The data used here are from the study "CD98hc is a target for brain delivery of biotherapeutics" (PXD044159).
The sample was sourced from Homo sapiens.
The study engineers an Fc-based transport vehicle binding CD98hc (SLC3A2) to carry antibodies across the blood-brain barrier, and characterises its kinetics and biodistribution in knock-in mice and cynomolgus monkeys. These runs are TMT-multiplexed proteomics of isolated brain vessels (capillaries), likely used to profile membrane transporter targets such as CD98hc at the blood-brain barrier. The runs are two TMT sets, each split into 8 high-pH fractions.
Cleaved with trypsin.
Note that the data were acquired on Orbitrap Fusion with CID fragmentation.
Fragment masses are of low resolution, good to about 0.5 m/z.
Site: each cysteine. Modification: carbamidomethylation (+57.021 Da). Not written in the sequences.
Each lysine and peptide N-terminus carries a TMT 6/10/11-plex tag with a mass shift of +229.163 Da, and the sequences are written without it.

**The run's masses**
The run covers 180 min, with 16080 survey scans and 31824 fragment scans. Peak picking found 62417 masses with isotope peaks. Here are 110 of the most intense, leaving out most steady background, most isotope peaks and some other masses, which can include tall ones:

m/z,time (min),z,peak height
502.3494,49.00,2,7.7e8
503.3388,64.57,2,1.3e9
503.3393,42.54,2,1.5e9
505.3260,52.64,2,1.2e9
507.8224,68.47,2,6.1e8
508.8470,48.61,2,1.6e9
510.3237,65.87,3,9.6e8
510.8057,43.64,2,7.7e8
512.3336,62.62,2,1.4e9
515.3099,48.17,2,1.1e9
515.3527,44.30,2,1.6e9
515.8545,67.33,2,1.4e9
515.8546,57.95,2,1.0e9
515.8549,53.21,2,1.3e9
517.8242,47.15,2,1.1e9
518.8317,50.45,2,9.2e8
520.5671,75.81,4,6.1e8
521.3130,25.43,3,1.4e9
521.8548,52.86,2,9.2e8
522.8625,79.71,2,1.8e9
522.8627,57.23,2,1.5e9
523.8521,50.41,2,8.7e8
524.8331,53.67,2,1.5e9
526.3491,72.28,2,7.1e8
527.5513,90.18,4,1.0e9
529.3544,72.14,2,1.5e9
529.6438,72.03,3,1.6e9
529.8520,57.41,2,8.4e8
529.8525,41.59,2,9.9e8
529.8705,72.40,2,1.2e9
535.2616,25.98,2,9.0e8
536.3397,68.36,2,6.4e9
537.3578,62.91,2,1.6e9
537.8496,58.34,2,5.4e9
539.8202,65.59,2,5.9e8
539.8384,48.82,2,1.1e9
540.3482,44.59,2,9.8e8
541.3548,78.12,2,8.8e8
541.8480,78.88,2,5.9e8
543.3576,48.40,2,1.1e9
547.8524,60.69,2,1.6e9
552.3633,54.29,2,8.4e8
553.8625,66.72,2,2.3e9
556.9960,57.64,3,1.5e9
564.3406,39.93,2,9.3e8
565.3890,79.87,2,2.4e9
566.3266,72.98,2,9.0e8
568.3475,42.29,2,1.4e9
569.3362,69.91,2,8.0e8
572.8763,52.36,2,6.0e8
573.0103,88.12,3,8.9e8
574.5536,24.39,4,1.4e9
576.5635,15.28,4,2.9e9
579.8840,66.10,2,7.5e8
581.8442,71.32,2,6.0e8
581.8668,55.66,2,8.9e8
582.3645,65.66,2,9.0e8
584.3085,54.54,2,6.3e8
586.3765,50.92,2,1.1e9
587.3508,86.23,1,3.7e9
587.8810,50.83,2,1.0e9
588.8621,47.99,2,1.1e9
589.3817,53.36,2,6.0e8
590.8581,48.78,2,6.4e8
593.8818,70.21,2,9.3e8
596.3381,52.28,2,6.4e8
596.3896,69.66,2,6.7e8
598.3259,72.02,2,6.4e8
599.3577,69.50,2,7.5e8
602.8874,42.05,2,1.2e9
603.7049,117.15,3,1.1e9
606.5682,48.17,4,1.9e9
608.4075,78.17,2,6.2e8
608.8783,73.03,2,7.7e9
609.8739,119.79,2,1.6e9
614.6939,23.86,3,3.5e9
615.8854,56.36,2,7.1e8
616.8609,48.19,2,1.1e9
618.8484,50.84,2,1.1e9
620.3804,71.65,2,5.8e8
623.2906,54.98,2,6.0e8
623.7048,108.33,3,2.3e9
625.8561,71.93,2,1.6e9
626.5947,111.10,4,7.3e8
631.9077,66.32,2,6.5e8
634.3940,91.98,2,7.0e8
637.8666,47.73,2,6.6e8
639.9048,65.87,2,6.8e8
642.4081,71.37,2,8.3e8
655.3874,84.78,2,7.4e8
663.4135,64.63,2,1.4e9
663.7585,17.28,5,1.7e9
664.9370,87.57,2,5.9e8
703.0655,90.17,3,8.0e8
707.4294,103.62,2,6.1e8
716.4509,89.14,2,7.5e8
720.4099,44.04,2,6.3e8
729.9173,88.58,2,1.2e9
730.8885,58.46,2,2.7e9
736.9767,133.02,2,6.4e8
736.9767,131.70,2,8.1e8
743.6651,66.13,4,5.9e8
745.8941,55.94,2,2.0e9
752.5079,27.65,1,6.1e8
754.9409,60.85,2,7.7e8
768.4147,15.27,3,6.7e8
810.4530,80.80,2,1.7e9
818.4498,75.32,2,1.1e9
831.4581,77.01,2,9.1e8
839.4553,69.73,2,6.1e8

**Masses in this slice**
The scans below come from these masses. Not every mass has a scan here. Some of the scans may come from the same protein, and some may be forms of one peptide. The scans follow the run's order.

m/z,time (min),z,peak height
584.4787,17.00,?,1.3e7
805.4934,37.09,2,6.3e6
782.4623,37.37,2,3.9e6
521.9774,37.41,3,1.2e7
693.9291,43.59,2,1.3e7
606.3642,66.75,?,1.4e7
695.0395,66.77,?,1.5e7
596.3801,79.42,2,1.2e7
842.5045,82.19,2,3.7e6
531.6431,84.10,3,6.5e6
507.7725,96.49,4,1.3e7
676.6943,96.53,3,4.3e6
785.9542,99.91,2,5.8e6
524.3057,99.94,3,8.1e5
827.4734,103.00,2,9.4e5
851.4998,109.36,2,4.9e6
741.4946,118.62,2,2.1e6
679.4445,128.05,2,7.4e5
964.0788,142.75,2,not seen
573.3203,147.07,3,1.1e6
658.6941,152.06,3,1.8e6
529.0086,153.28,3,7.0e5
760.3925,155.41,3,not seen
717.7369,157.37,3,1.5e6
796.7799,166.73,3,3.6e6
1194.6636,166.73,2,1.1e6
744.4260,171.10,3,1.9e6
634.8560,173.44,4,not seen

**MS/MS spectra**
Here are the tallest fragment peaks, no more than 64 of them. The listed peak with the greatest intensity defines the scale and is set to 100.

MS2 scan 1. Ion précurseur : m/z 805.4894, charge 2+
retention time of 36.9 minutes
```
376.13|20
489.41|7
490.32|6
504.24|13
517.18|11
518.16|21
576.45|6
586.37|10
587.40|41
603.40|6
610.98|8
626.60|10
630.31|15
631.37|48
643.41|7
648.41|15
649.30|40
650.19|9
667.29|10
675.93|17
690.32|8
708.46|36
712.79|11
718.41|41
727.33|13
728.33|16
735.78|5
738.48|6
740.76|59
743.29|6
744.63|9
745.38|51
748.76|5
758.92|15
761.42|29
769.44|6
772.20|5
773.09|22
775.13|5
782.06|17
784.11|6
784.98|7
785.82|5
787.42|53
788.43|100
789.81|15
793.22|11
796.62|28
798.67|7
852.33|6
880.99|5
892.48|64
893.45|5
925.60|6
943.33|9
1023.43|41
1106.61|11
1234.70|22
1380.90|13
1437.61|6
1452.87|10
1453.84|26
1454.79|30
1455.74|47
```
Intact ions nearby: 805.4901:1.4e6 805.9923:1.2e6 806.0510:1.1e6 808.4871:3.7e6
Ions assigned:
y(1) +K	376.13
y(2) +Q	504.24
y(3) +Y	667.29
y(5) +PQ	892.48
y(6) +M	1023.43
b(1) +K	587.40
b(2) +M	718.41
b(5) +PQY	1106.61
b(6) +Q	1234.70
y(3)-H2O	649.30
b(4)-H2O	925.60
a(2)	690.32
a(3)	787.42
precursor-H2O++	796.62
y(3)-H2O isotope	650.19
y(5) isotope	893.45
Possible peptides:
- KMPQYQK [probable]
Source protein: Syntaxin-binding protein 1 (STXBP1, P61764) (or a close relative)

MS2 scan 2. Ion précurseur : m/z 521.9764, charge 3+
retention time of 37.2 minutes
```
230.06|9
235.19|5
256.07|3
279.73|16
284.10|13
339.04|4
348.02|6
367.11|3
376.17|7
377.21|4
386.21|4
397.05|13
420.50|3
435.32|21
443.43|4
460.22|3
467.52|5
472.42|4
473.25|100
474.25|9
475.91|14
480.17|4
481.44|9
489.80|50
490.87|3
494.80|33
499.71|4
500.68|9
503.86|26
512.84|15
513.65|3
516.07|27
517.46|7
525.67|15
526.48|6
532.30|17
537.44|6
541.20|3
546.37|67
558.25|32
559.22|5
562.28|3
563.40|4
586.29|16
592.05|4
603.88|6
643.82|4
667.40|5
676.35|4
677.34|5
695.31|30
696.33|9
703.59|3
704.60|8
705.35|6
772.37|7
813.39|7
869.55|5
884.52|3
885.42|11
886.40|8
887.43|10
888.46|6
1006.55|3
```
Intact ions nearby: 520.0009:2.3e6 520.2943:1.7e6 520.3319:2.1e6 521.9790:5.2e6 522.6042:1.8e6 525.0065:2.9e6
Ions assigned:
y(1) +K	376.17
y(2) +P	473.25
y(3) +I	586.29
y(4) +W	772.37
y(5) +P	869.55
y(5)++	435.32
y(6) +H	1006.55
y(6)++	503.86
b(1) +R	386.21
b(2) +G	443.43
b(3) +D	558.25
b(3)++	279.73
b(4) +H	695.31
b(6)++ +PW	489.80
b(7)++ +I	546.37
b(3)-NH3	541.20
b(4)-H2O	677.34
b(5)++ or b(8)+++	397.05
precursor-H2O+++	516.07
y(2) isotope	474.25
b(3) isotope	559.22
b(4) isotope	696.33
Possible peptides:
- RGDHPWIPK [confident]
Source protein: Microtubule-associated protein 6 (MAP6, Q96JE9)

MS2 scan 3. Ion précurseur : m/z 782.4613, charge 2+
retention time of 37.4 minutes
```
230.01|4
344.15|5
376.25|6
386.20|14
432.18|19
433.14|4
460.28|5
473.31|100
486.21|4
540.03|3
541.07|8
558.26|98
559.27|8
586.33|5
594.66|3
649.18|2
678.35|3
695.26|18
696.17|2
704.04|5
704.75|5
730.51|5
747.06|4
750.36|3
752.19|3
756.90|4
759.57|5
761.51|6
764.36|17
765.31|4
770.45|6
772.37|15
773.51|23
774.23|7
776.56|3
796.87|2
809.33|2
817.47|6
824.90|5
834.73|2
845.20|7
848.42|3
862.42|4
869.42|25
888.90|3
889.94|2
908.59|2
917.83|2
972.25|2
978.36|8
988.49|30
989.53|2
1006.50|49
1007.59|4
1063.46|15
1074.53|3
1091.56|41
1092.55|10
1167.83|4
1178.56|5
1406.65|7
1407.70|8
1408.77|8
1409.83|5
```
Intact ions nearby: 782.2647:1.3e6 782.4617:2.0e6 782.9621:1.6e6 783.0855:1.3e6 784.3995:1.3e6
Same neutral mass as scan 2, at another charge and at about the same time. Shared peaks include scan 2's b(3), b(4), y(1), y(2), y(3), y(4), y(5) and y(6).
Ions assigned:
y(1) +K	376.25
y(2) +P	473.31
y(3) +I	586.33
y(4) +W	772.37
y(5) +P	869.42
y(6) +H	1006.50
y(8) +GD	1178.56
b(1) +R	386.20
b(3) +GD	558.26
b(4) +H	695.26
b(6) +PW	978.36
b(7) +I	1091.56
y(6)-H2O	988.49
b(3)-NH3	541.07
b(4)-NH3	678.35
b(7)-NH3	1074.53
a(5)	764.36
a(7)	1063.46
precursor-H2O++	773.51
b(3) isotope	559.27
b(4) isotope	696.17
y(6) isotope	1007.59
b(7) isotope	1092.55
Possible peptides:
- RGDHPWIPK [confident]
Source protein: Microtubule-associated protein 6 (MAP6, Q96JE9)

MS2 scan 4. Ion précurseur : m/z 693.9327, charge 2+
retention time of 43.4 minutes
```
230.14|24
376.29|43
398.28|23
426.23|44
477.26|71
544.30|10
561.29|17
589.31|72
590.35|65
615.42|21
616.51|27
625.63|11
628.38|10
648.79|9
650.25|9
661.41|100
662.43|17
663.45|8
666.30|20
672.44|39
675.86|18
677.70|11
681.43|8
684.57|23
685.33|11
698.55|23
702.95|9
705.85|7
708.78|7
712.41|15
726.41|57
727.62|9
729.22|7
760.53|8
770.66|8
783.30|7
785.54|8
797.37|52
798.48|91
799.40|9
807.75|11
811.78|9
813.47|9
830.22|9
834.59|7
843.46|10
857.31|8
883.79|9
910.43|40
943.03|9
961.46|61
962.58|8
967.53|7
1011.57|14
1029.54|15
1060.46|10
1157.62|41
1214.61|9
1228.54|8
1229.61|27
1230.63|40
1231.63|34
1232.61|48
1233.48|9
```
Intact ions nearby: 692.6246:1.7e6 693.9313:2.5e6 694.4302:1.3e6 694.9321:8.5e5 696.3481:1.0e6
Ions assigned:
y(1) +K	376.29
y(2) +T	477.26
y(4) +AI	661.41
y(5) +H	798.48
y(6) +Y	961.46
y(7) +V	1060.46
b(2) +PV	426.23
b(3) +Y	589.31
b(4) +H	726.41
b(5) +A	797.37
b(6) +I	910.43
b(7) +T	1011.57
a(2)	398.28
a(3)	561.29
y(4) isotope	662.43
y(5) isotope	799.40
y(6) isotope	962.58
Possible peptides:
- PVYHAITK [confident]
Source protein: U5 small nuclear ribonucleoprotein 200 kDa helicase (SNRNP200, O75643)

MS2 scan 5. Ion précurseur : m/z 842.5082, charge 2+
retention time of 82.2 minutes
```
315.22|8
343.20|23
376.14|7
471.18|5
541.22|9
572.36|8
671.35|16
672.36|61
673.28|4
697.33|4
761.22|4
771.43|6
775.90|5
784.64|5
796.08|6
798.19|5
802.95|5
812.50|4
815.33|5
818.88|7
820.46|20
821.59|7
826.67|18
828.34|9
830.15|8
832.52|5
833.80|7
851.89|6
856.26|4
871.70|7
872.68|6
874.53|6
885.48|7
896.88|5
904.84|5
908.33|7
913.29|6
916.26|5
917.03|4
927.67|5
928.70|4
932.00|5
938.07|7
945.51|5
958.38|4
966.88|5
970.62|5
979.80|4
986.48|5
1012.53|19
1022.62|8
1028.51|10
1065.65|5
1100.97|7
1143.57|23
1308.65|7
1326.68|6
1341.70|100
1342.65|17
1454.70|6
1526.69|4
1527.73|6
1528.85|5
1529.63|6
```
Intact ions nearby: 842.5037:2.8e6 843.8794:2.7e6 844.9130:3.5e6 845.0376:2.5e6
Ions assigned:
y(1) +K	376.14
y(4) +PAQ	672.36
y(5) +V	771.43
y(7) +SS	945.51
y(9) +PT	1143.57
y(9)++	572.36
y(11) +PT	1341.70
y(11)++	671.35
b(1) +L	343.20
b(3) +PT	541.22
b(8)	1012.53
b(11) +PAQ	1308.65
y(8)-H2O	1028.51
a(1)	315.22
a(7)	885.48
y(4) isotope	673.28
y(11) isotope	1342.65
Possible peptides:
- LPTPTSSVPAQK [confident]
Source protein: WW domain-containing adapter protein with coiled-coil (WAC, Q9BTA9)

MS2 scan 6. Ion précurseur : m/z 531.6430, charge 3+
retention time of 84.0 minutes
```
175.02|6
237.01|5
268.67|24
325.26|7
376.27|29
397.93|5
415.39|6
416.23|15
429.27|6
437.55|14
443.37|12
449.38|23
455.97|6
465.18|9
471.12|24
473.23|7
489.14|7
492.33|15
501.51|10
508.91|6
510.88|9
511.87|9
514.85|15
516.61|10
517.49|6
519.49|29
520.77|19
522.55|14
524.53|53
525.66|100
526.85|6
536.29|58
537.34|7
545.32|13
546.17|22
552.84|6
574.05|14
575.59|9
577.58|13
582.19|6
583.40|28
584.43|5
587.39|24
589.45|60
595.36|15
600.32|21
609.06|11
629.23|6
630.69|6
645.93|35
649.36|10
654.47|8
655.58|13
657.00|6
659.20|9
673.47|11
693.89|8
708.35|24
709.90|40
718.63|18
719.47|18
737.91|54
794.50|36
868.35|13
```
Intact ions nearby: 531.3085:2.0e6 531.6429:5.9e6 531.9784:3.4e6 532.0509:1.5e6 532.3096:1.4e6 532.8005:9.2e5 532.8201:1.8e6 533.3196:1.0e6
Ions assigned:
y(1) +R	175.02
y(3) +IQ	416.23
y(4) +E	545.32
y(5) +Y	708.35
y(6) +C	868.35
b(5)++	443.37
b(6)++ +Y	524.53
b(7)++ +E	589.45
b(8)++ +I	645.93
b(9)++ +Q	709.90
b(3)-NH3 or y(9)-H2O++	595.36
precursor-H2O+++	525.66
Possible peptides:
- RLILCYEIQR [confident]
Source protein: Serine/threonine-protein kinase MRCK beta (CDC42BPB, Q9Y5S2)

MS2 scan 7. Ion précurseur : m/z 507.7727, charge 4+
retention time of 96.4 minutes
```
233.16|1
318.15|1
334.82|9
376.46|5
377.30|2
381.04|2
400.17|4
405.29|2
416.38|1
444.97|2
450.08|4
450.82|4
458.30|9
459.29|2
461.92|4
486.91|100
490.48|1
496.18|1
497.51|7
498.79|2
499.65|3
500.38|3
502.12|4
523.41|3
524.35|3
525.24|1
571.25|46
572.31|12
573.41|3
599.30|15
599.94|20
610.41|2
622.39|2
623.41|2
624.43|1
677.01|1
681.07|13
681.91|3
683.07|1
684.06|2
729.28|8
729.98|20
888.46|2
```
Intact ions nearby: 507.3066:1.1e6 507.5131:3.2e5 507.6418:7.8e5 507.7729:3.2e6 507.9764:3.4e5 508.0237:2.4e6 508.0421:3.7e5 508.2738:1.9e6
Ions assigned:
y(8)++	461.92
y(9)++ +A	497.51
y(10)+++ +F	381.04
y(11)++ +G	599.30
y(12)++ +Y	681.07
y(13)++ +P	729.28
y(13)+++	486.91
b(2) +DL	458.30
b(4)++ +LP	334.82
b(3) or y(10)++	571.25
b(2) isotope	459.29
Possible peptides:
- DLLPYGFAIHHAGMTR [confident]
Source protein: U5 small nuclear ribonucleoprotein 200 kDa helicase (SNRNP200, O75643)

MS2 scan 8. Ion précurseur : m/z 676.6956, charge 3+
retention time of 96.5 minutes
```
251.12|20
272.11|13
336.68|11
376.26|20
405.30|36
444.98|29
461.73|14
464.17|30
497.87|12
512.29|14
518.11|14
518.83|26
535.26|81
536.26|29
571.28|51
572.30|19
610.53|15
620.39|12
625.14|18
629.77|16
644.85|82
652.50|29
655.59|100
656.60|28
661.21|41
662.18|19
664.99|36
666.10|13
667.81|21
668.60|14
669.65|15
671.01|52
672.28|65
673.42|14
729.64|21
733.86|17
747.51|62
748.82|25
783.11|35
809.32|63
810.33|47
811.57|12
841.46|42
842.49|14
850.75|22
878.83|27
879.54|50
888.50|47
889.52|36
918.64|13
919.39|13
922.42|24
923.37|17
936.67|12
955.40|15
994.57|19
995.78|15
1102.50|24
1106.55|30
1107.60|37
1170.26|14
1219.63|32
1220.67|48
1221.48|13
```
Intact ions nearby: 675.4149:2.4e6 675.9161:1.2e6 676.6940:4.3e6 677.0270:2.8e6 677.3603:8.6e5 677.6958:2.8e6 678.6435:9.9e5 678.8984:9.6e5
Ions assigned:
y(4)	464.17
y(5) +A	535.26
y(6) +H	672.28
y(6)++	336.68
y(7) +H	809.32
y(7)++	405.30
y(8) +I	922.42
y(8)++	461.73
y(13)++	729.64
b(3) +DLL	571.28
b(6) +PYG	888.50
b(8) +FA	1106.55
b(9) +I	1219.63
b(9)++	610.53
b(11)++ +HH	747.51
b(12)++ +A	783.11
b(15)-H2O++	918.64
precursor-H2O+++	671.01
y(5) isotope	536.26
b(3) isotope	572.30
y(6) isotope	673.42
y(8) isotope	923.37
Possible peptides:
- DLLPYGFAIHHAGMTR [confident]
Source protein: U5 small nuclear ribonucleoprotein 200 kDa helicase (SNRNP200, O75643)

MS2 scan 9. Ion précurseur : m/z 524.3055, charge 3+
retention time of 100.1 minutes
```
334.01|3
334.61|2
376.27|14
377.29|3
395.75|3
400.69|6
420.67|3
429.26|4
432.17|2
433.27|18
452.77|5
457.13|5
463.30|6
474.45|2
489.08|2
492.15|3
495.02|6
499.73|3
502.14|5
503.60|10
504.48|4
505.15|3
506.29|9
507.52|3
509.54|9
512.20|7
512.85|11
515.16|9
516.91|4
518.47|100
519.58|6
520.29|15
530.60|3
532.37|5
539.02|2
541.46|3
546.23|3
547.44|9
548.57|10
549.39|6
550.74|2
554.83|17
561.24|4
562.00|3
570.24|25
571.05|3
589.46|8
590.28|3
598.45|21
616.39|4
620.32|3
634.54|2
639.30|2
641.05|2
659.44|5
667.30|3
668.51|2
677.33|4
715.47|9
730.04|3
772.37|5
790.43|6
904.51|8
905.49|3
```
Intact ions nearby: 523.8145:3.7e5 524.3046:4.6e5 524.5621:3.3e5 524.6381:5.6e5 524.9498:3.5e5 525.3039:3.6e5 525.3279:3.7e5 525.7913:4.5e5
Ions assigned:
y(1) +K	376.27
y(2) +S	463.30
y(3) +G	520.29
y(4) +F	667.30
b(3) +QVY	620.32
b(4) +G	677.33
b(5) +L	790.43
b(6) +N	904.51
b(8)++ +FG	554.83
a(2)	429.26
b(9)++ or y(9)-H2O++	598.45
precursor-H2O+++	518.47
y(1) isotope	377.29
b(6) isotope	905.49
Possible peptides:
- QVYGLNFGSK [confident]
Source protein: Protein enabled homolog (ENAH, Q8N8S7)

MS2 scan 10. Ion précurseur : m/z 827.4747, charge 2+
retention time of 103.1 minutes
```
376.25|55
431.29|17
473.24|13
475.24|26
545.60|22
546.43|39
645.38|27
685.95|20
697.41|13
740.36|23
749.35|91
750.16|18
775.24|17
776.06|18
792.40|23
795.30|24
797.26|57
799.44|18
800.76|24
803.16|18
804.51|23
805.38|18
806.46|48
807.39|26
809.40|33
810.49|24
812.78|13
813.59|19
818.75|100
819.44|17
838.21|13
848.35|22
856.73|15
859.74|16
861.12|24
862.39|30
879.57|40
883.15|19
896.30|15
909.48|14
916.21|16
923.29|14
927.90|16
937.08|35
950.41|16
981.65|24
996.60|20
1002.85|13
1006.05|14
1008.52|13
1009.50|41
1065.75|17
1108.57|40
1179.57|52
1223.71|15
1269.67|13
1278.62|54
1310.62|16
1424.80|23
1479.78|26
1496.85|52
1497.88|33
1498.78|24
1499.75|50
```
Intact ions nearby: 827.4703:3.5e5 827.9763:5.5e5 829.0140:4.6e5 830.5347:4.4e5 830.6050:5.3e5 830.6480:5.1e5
Ions assigned:
y(1) +K	376.25
y(2) +V	475.24
y(3) +A	546.43
y(4) +V	645.38
y(5) +F	792.40
y(7) +CL	1065.75
y(9) +GT	1223.71
y(10) +S	1310.62
b(2) +NS	431.29
b(5) +GTC	749.35
b(6) +L	862.39
b(7) +F	1009.50
b(8) +V	1108.57
b(9) +A	1179.57
b(10) +V	1278.62
precursor-H2O++	818.75
b(5) isotope	750.16
Possible peptides:
- NSGTCLFVAVK [confident]
Source protein: Serine/threonine-protein kinase MRCK beta (CDC42BPB, Q9Y5S2)

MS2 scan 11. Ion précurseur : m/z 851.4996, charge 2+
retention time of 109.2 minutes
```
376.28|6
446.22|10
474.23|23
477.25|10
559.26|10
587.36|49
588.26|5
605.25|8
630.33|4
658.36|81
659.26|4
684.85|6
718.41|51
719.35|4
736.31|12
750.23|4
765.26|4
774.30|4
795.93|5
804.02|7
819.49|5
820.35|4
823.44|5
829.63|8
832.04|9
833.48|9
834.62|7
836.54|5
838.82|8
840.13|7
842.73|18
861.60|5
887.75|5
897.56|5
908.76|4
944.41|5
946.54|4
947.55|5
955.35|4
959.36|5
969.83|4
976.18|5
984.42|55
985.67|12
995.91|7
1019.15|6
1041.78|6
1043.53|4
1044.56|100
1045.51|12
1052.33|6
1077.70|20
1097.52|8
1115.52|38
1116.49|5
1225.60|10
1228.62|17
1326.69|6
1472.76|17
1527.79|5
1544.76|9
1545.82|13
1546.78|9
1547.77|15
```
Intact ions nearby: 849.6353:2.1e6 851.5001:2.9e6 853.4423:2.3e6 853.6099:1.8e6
Ions assigned:
y(1) +K	376.28
y(2) +T	477.25
y(3) +Q	605.25
y(4) +L	718.41
y(5) +D	833.48
y(6) +N	947.55
y(7) +P	1044.56
y(8) +A	1115.52
y(9) +L	1228.62
b(2) +PF	474.23
b(3) +L	587.36
b(4) +A	658.36
b(7) +PND	984.42
b(8) +L	1097.52
b(9) +Q	1225.60
b(10) +T	1326.69
a(2)	446.22
a(3)	559.26
a(4)	630.33
precursor-H2O++	842.73
b(4) isotope	659.26
y(4) isotope	719.35
y(7) isotope	1045.51
y(8) isotope	1116.49
Possible peptides:
- PFLAPNDLQTK [confident]
Source protein: Atlastin-1 (ATL1, Q8WXF7)

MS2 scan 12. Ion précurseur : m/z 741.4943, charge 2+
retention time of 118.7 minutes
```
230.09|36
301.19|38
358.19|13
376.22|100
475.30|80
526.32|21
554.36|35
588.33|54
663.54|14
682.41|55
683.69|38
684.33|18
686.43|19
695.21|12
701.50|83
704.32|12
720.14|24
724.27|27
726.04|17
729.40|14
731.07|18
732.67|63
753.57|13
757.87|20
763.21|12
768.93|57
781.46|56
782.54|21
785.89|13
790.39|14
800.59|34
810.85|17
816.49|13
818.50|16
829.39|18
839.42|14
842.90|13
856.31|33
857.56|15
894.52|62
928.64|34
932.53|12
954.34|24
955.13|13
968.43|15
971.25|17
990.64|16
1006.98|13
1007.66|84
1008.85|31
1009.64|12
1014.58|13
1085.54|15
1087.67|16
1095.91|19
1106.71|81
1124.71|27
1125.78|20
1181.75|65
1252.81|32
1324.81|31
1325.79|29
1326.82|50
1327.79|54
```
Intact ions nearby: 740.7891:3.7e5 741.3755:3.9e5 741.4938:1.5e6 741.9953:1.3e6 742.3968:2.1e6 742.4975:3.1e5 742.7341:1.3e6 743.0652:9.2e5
Ions assigned:
y(1) +K	376.22
y(2) +V	475.30
y(3) +I	588.33
y(4) +L	701.50
y(5) +V	800.59
y(6) +Q	928.64
y(8) +PV	1124.71
y(9) +G	1181.75
b(1) +A	301.19
b(2) +G	358.19
b(4) +PV	554.36
b(5) +Q	682.41
b(6) +V	781.46
b(7) +L	894.52
b(8) +I	1007.66
b(9) +V	1106.71
b(8)-NH3	990.64
a(4)	526.32
precursor-H2O++	732.67
b(6) isotope	782.54
b(8) isotope	1008.85
y(8) isotope	1125.78
Possible peptides:
- AGPVQVLIVK [confident]
Source protein: Atlastin-1 (ATL1, Q8WXF7)

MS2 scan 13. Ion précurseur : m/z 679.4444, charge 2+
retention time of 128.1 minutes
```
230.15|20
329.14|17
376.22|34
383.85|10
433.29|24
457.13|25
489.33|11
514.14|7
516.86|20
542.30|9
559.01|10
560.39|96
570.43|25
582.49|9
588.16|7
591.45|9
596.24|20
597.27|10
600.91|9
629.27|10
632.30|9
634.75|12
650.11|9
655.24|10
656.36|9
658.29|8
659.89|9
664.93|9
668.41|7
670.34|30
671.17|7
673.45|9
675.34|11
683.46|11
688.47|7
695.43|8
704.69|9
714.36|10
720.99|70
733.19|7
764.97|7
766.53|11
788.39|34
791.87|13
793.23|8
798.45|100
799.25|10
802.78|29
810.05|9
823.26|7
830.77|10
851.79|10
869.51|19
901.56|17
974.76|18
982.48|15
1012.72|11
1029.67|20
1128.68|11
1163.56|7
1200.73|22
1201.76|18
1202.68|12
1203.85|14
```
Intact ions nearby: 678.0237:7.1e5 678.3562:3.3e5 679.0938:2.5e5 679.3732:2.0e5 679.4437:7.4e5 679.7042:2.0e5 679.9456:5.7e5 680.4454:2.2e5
Ions assigned:
y(1) +K	376.22
y(2) +L	489.33
y(3) +A	560.39
y(4) +D	675.34
y(5) +I	788.39
y(6) +L	901.56
y(7) +Q	1029.67
b(1) +V	329.14
b(2) +Q	457.13
b(3) +L	570.43
b(4) +I	683.46
b(5) +D	798.45
b(6) +A	869.51
b(7) +L	982.48
a(3) or y(3)-H2O	542.30
precursor-H2O++	670.34
Possible peptides:
- VQLIDALK [confident]
Source protein: BBSome complex member BBS7 (BBS7, Q8IWZ6)

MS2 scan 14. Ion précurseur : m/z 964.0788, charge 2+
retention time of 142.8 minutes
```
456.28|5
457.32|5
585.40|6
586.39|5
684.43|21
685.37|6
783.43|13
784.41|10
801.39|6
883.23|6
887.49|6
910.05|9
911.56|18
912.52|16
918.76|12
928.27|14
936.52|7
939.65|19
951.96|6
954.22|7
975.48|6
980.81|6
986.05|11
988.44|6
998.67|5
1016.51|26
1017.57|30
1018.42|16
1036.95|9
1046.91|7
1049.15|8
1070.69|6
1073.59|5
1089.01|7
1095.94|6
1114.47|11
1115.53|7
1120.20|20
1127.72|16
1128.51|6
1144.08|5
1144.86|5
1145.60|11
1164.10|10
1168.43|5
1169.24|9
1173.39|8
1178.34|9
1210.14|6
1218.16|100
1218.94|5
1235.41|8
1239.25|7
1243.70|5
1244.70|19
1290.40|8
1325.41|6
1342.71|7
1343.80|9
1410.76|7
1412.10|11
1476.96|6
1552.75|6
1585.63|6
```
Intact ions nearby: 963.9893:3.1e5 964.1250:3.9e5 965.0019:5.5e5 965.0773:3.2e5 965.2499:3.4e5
Ions assigned:
y(7)	1016.51
y(9) +VQ	1243.70
y(10) +V	1342.71
b(2) +LL	456.28
b(3) +E	585.40
b(4) +V	684.43
b(5) +V	783.43
b(6) +Q	911.56
b(8) +PC	1168.43
y(8)-NH3	1127.72
b(4) isotope	685.37
Possible peptides:
- LLEVVQPCLQAAK [confident]
Source protein: E3 ubiquitin-protein ligase HUWE1 (HUWE1, Q7Z6Z7)

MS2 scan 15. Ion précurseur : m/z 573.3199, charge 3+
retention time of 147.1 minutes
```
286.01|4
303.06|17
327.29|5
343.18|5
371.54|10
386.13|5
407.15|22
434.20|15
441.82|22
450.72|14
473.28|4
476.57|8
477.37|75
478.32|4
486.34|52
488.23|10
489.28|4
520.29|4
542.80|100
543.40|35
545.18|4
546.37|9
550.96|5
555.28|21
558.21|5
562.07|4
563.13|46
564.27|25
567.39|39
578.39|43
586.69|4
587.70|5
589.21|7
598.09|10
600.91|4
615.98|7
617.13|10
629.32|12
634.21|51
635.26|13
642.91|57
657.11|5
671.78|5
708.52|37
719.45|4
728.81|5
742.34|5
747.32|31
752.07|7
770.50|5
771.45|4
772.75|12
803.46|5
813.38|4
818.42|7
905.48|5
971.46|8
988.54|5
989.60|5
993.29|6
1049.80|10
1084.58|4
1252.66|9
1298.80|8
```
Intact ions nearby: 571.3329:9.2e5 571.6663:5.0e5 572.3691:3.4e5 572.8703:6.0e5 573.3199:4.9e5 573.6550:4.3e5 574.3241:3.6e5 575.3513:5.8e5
Ions assigned:
y(2) +QR	303.06
y(3) +M	434.20
y(4) +E	563.13
y(5) +A	634.21
y(6) +L	747.32
y(7) +A	818.42
y(8) +S	905.48
b(4)	629.32
b(5) +L	742.34
b(6) +A	813.38
b(6)++	407.15
b(7)++ +S	450.72
b(8) +A	971.46
b(8)++	486.34
b(9) +L	1084.58
b(9)++	542.80
b(10)++ +A	578.39
b(11)++ +E	642.91
b(12)++ +M	708.52
b(13)++ +Q	772.75
y(5)-NH3	617.13
b(7)-H2O++	441.82
b(8)-H2O++	477.37
a(3)	488.23
precursor-H2O+++	567.39
y(5) isotope	635.26
Possible peptides:
- SAQILASALAEMQR [confident]
Source protein: Matrix metalloproteinase-15 (MMP15, P51511)

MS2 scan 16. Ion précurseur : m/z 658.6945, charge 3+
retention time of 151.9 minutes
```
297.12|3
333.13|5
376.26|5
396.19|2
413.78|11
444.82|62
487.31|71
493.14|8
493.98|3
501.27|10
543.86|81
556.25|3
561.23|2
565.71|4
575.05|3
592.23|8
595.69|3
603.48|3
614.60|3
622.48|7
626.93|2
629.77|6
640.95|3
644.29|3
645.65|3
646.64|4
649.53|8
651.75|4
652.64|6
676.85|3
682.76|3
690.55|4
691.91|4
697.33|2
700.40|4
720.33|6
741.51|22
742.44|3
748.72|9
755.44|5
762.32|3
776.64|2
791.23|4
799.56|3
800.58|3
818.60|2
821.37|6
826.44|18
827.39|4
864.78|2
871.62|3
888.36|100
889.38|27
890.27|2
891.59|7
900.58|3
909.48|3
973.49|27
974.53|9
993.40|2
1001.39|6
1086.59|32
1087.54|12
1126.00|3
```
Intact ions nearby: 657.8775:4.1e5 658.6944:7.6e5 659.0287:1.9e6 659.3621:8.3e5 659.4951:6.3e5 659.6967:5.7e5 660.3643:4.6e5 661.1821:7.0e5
Ions assigned:
y(3) +SAR	333.13
y(4) +C	493.14
y(5) +V	592.23
y(6) +Q	720.33
y(8) +PA	888.36
y(8)++	444.82
y(9) +L	1001.39
y(9)++	501.27
b(5)	755.44
b(6) +A	826.44
b(6)++	413.78
b(7) +F	973.49
b(7)++	487.31
b(8) +L	1086.59
b(8)++	543.86
b(11)++ +PAQ	691.91
b(12)++ +V	741.51
b(13)++ +C	821.37
y(4) isotope	493.98
b(6) isotope	827.39
y(8) isotope	889.38
b(7) isotope	974.53
b(8) isotope	1087.54
Possible peptides:
- VTLPDAFLPAQVCSAR [confident]
Source protein: Autophagy-related protein 9A (ATG9A, Q7Z3C6)

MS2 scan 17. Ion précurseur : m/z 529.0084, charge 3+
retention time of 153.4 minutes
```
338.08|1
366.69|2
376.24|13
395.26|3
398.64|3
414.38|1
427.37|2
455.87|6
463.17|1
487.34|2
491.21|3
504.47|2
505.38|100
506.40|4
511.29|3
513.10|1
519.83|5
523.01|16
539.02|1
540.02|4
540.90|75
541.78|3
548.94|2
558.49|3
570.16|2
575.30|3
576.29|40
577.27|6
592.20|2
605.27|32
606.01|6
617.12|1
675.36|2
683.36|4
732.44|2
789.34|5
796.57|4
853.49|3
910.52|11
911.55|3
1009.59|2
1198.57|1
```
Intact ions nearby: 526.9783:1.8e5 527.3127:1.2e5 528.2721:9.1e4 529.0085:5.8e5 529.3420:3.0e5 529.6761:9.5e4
Ions assigned:
y(1) +K	376.24
y(3) +AE	576.29
y(4) +V	675.36
y(5) +G	732.44
y(6) +G	789.34
y(6)++	395.26
b(4)	683.36
b(5) +L	796.57
b(5)++	398.64
b(6) +G	853.49
b(6)++	427.37
b(7) +G	910.52
b(7)++	455.87
b(8) +V	1009.59
b(9)++ +A	540.90
b(10)++ +E	605.27
y(2)-H2O	487.34
b(8)++ or y(2)	505.38
precursor-H2O+++	523.01
y(3) isotope	577.27
b(7) isotope	911.55
Possible peptides:
- LVQLLGGVAEK [confident]
Source protein: Phosphatidylinositol 4-phosphate 3-kinase C2 domain-containing subunit alpha (PIK3C2A, O00443)

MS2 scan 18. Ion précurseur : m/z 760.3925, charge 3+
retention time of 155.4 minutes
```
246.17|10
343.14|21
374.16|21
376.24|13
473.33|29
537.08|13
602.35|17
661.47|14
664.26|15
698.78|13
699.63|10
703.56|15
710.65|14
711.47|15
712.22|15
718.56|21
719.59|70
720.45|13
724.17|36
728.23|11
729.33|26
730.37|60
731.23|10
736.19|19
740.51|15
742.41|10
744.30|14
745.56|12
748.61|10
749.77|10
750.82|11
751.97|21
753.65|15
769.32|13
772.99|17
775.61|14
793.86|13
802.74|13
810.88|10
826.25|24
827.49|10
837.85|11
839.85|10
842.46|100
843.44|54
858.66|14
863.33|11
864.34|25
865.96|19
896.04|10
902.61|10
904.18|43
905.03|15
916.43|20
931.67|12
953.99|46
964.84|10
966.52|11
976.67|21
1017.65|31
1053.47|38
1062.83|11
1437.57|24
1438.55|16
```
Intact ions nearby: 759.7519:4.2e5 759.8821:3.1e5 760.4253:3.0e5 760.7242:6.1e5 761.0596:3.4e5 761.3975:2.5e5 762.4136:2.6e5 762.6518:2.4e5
Ions assigned:
y(2) +AR	246.17
y(3) +Q	374.16
y(4) +V	473.33
y(5) +E	602.35
y(6) +Q	730.37
y(7) +W	916.43
y(11)	1437.57
y(11)++	719.59
b(1) +I	343.14
b(5)	729.33
b(6) +L	842.46
b(12)++	839.85
b(13)++ +E	904.18
b(16)++ +VQA	1053.47
b(5)-H2O	711.47
b(11)++ or y(12)++	775.61
b(15)++ or y(8)	1017.65
y(6) isotope	731.23
b(6) isotope	843.44
y(11) isotope	1438.55
Possible peptides:
- IPMSALPYCTWQEVQAR [confident]
Source protein: Autophagy-related protein 9A (ATG9A, Q7Z3C6)

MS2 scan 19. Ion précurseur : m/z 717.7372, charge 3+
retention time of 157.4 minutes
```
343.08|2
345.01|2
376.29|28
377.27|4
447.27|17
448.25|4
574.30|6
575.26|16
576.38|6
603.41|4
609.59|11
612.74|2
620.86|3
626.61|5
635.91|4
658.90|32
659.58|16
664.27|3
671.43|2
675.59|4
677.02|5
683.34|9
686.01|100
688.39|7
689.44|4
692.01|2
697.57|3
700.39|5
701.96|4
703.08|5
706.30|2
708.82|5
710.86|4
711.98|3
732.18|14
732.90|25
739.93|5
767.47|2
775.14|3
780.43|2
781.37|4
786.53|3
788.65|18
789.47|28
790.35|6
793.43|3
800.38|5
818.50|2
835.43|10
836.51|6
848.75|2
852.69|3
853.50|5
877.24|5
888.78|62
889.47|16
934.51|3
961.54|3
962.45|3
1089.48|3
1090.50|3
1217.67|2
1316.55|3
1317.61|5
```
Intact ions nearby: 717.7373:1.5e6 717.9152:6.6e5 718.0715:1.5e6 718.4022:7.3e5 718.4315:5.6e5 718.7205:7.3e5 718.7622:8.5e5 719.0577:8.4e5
Ions assigned:
y(1) +K	376.29
y(2) +A	447.27
y(3) +Q	575.26
y(4) +L	688.39
y(5) +F	835.43
y(6) +V	934.51
b(6)	961.54
b(7) +Q	1089.48
b(8) +Q	1217.67
b(8)++	609.59
b(9) +V	1316.55
b(9)++	658.90
b(10)++ +F	732.18
b(11)++ +L	788.65
b(13)++ +QA	888.78
y(4)-NH3	671.43
y(1) isotope	377.27
y(2) isotope	448.25
y(3) isotope	576.38
y(4) isotope	689.44
y(5) isotope	836.51
Possible peptides:
- NDFQNLQQVFLQAK [probable]
Source protein: Collectin-12 (COLEC12, Q5KU26)

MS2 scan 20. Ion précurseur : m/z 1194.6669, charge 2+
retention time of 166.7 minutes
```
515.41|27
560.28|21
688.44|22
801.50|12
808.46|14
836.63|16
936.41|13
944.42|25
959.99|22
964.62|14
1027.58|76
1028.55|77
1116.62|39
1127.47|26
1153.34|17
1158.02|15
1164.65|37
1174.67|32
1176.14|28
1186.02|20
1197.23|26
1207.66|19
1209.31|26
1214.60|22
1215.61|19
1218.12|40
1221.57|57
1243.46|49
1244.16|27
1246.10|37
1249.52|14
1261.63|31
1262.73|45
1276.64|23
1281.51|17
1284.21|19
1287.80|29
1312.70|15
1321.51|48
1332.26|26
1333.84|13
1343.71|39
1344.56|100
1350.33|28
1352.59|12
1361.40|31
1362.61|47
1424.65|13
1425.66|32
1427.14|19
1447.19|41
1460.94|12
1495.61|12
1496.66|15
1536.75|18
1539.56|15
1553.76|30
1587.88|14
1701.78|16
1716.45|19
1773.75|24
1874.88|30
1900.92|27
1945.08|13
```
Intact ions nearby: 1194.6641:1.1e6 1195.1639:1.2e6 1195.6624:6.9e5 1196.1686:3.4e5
Ions assigned:
y(3) +ALK	560.28
y(5) +GA	688.44
y(6) +L	801.50
y(8) +PE	1027.58
y(9) +F	1174.67
y(10) +S	1261.63
y(11) +Y	1424.65
y(16)	1945.08
b(3) +TLA	515.41
b(6) +TGY	836.63
b(7) +Q	964.62
b(8) +Y	1127.47
b(9) +S	1214.60
b(10) +F	1361.40
b(12) +PE	1587.88
b(10)-H2O	1343.71
b(10)-NH3	1344.56
a(6)	808.46
a(7)	936.41
b(9) isotope	1215.61
Possible peptides:
- TLATGYQYSFPELGAALK [confident]
Source protein: Epimerase family protein SDR39U1 (SDR39U1, Q9NRG7)

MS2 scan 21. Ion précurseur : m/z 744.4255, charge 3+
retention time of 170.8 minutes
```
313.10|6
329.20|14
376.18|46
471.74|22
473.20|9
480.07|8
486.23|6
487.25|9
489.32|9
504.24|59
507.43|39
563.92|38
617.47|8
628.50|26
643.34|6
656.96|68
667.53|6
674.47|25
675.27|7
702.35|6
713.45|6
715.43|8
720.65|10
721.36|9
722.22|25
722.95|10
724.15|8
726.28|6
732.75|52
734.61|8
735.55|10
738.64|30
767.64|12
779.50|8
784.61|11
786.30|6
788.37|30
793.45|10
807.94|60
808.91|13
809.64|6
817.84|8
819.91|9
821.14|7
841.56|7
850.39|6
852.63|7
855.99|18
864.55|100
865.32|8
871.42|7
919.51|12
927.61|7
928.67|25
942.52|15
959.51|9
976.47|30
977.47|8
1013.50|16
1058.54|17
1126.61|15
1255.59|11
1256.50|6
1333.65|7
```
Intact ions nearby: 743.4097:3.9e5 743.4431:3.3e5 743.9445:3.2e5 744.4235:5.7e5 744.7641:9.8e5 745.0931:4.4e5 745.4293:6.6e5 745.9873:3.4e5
Ions assigned:
y(1) +K	376.18
y(2) +Q	504.24
y(3) +I	617.47
y(4) +G	674.47
y(5) +N	788.37
y(6) +M	919.51
y(7) +G	976.47
b(1) +V	329.20
b(4) +PLQ	667.53
b(6) +GF	871.42
b(7) +A	942.52
b(7)++	471.74
b(8) +A	1013.50
b(8)++	507.43
b(9) +L	1126.61
b(9)++	563.92
b(10) +E	1255.59
b(10)++	628.50
b(11)++ +G	656.96
b(12)++ +M	722.22
b(13)++ +N	779.50
b(14)++ +G	807.94
b(15)++ +I	864.55
b(16)++ +Q	928.67
y(2)-H2O	486.23
y(2)-NH3	487.25
y(7)-NH3	959.51
b(12)-H2O++	713.45
precursor-H2O+++	738.64
y(7) isotope	977.47
b(10) isotope	1256.50
Possible peptides:
- VPLQGFAALEGMNGIQK [confident]
Source protein: E3 ubiquitin-protein ligase HUWE1 (HUWE1, Q7Z6Z7)

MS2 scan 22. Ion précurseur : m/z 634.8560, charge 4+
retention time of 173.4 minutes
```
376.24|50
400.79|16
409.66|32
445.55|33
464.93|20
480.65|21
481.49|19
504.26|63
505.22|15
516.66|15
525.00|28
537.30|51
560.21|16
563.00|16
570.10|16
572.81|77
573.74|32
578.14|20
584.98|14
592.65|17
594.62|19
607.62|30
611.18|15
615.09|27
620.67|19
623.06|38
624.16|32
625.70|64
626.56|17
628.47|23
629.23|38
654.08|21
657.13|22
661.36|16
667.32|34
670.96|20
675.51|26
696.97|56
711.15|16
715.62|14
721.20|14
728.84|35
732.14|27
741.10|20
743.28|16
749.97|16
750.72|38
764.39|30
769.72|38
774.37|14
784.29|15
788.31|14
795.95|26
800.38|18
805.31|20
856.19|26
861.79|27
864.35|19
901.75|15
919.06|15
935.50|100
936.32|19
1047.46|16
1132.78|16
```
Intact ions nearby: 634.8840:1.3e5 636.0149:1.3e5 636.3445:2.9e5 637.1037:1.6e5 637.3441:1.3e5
Ions assigned:
y(1) +K	376.24
y(2) +Q	504.26
y(3) +Y	667.32
y(5)++ +NF	464.93
y(9)++	696.97
b(6)++	409.66
b(7)++ +A	445.55
b(9)++ +AL	537.30
b(10)++ +A	572.81
b(13)++ +YET	769.72
b(16)++ +ANF	935.50
b(6)-H2O	800.38
y(2) isotope	505.22
Possible peptides:
- HAPGLIAALAYETANFYQK [confident]
Source protein: BRO1 domain-containing protein BROX (BROX, Q5VW32)

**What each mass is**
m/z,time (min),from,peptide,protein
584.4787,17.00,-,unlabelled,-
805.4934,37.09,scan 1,KMPQYQK,STXBP1 (or a close relative)
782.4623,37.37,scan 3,RGDHPWIPK,MAP6
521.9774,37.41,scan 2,RGDHPWIPK,MAP6
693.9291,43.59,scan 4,PVYHAITK,SNRNP200
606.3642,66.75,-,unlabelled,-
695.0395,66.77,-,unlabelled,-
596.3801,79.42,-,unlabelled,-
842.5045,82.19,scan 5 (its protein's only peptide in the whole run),LPTPTSSVPAQK,WAC (rests on one peptide)
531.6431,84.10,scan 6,RLILCYEIQR,CDC42BPB
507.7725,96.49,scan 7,DLLPYGFAIHHAGMTR,SNRNP200
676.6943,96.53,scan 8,DLLPYGFAIHHAGMTR,SNRNP200
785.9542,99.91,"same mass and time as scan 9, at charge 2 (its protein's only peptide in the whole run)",QVYGLNFGSK,ENAH (rests on one peptide)
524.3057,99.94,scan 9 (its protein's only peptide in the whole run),QVYGLNFGSK,ENAH (rests on one peptide)
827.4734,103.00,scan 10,NSGTCLFVAVK,CDC42BPB
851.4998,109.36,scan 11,PFLAPNDLQTK,ATL1
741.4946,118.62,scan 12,AGPVQVLIVK,ATL1
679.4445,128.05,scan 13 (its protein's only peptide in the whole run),VQLIDALK,BBS7 (rests on one peptide)
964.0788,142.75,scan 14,LLEVVQPCLQAAK,HUWE1
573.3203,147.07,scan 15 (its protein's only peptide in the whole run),SAQILASALAEMQR,MMP15 (rests on one peptide)
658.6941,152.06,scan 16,VTLPDAFLPAQVCSAR,ATG9A
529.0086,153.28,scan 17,LVQLLGGVAEK,PIK3C2A
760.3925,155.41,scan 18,IPMSALPYCTWQEVQAR,ATG9A
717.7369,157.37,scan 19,NDFQNLQQVFLQAK,COLEC12
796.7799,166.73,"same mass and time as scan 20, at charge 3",TLATGYQYSFPELGAALK,SDR39U1
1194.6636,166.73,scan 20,TLATGYQYSFPELGAALK,SDR39U1
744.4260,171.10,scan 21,VPLQGFAALEGMNGIQK,HUWE1
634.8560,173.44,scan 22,HAPGLIAALAYETANFYQK,BROX

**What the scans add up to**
- Scans 4, 7 and 8: 2 peptides of U5 small nuclear ribonucleoprotein 200 kDa helicase (SNRNP200, O75643). These scans cover residues 776-791 and 1545-1552 of its 2136 residues.
- Scans 6 and 10: 2 peptides of Serine/threonine-protein kinase MRCK beta (CDC42BPB, Q9Y5S2). These scans cover residues 1339-1359 of its 1711 residues.
- Scans 11 and 12: 2 peptides of Atlastin-1 (ATL1, Q8WXF7). These scans cover residues 32-41 and 380-390 of its 558 residues.
- Scans 14 and 21: 2 peptides of E3 ubiquitin-protein ligase HUWE1 (HUWE1, Q7Z6Z7). These scans cover residues 1560-1572 and 4306-4322 of its 4374 residues.
- Scans 16 and 18: 2 peptides of Autophagy-related protein 9A (ATG9A, Q7Z3C6). These scans cover residues 110-125 and 170-186 of its 839 residues.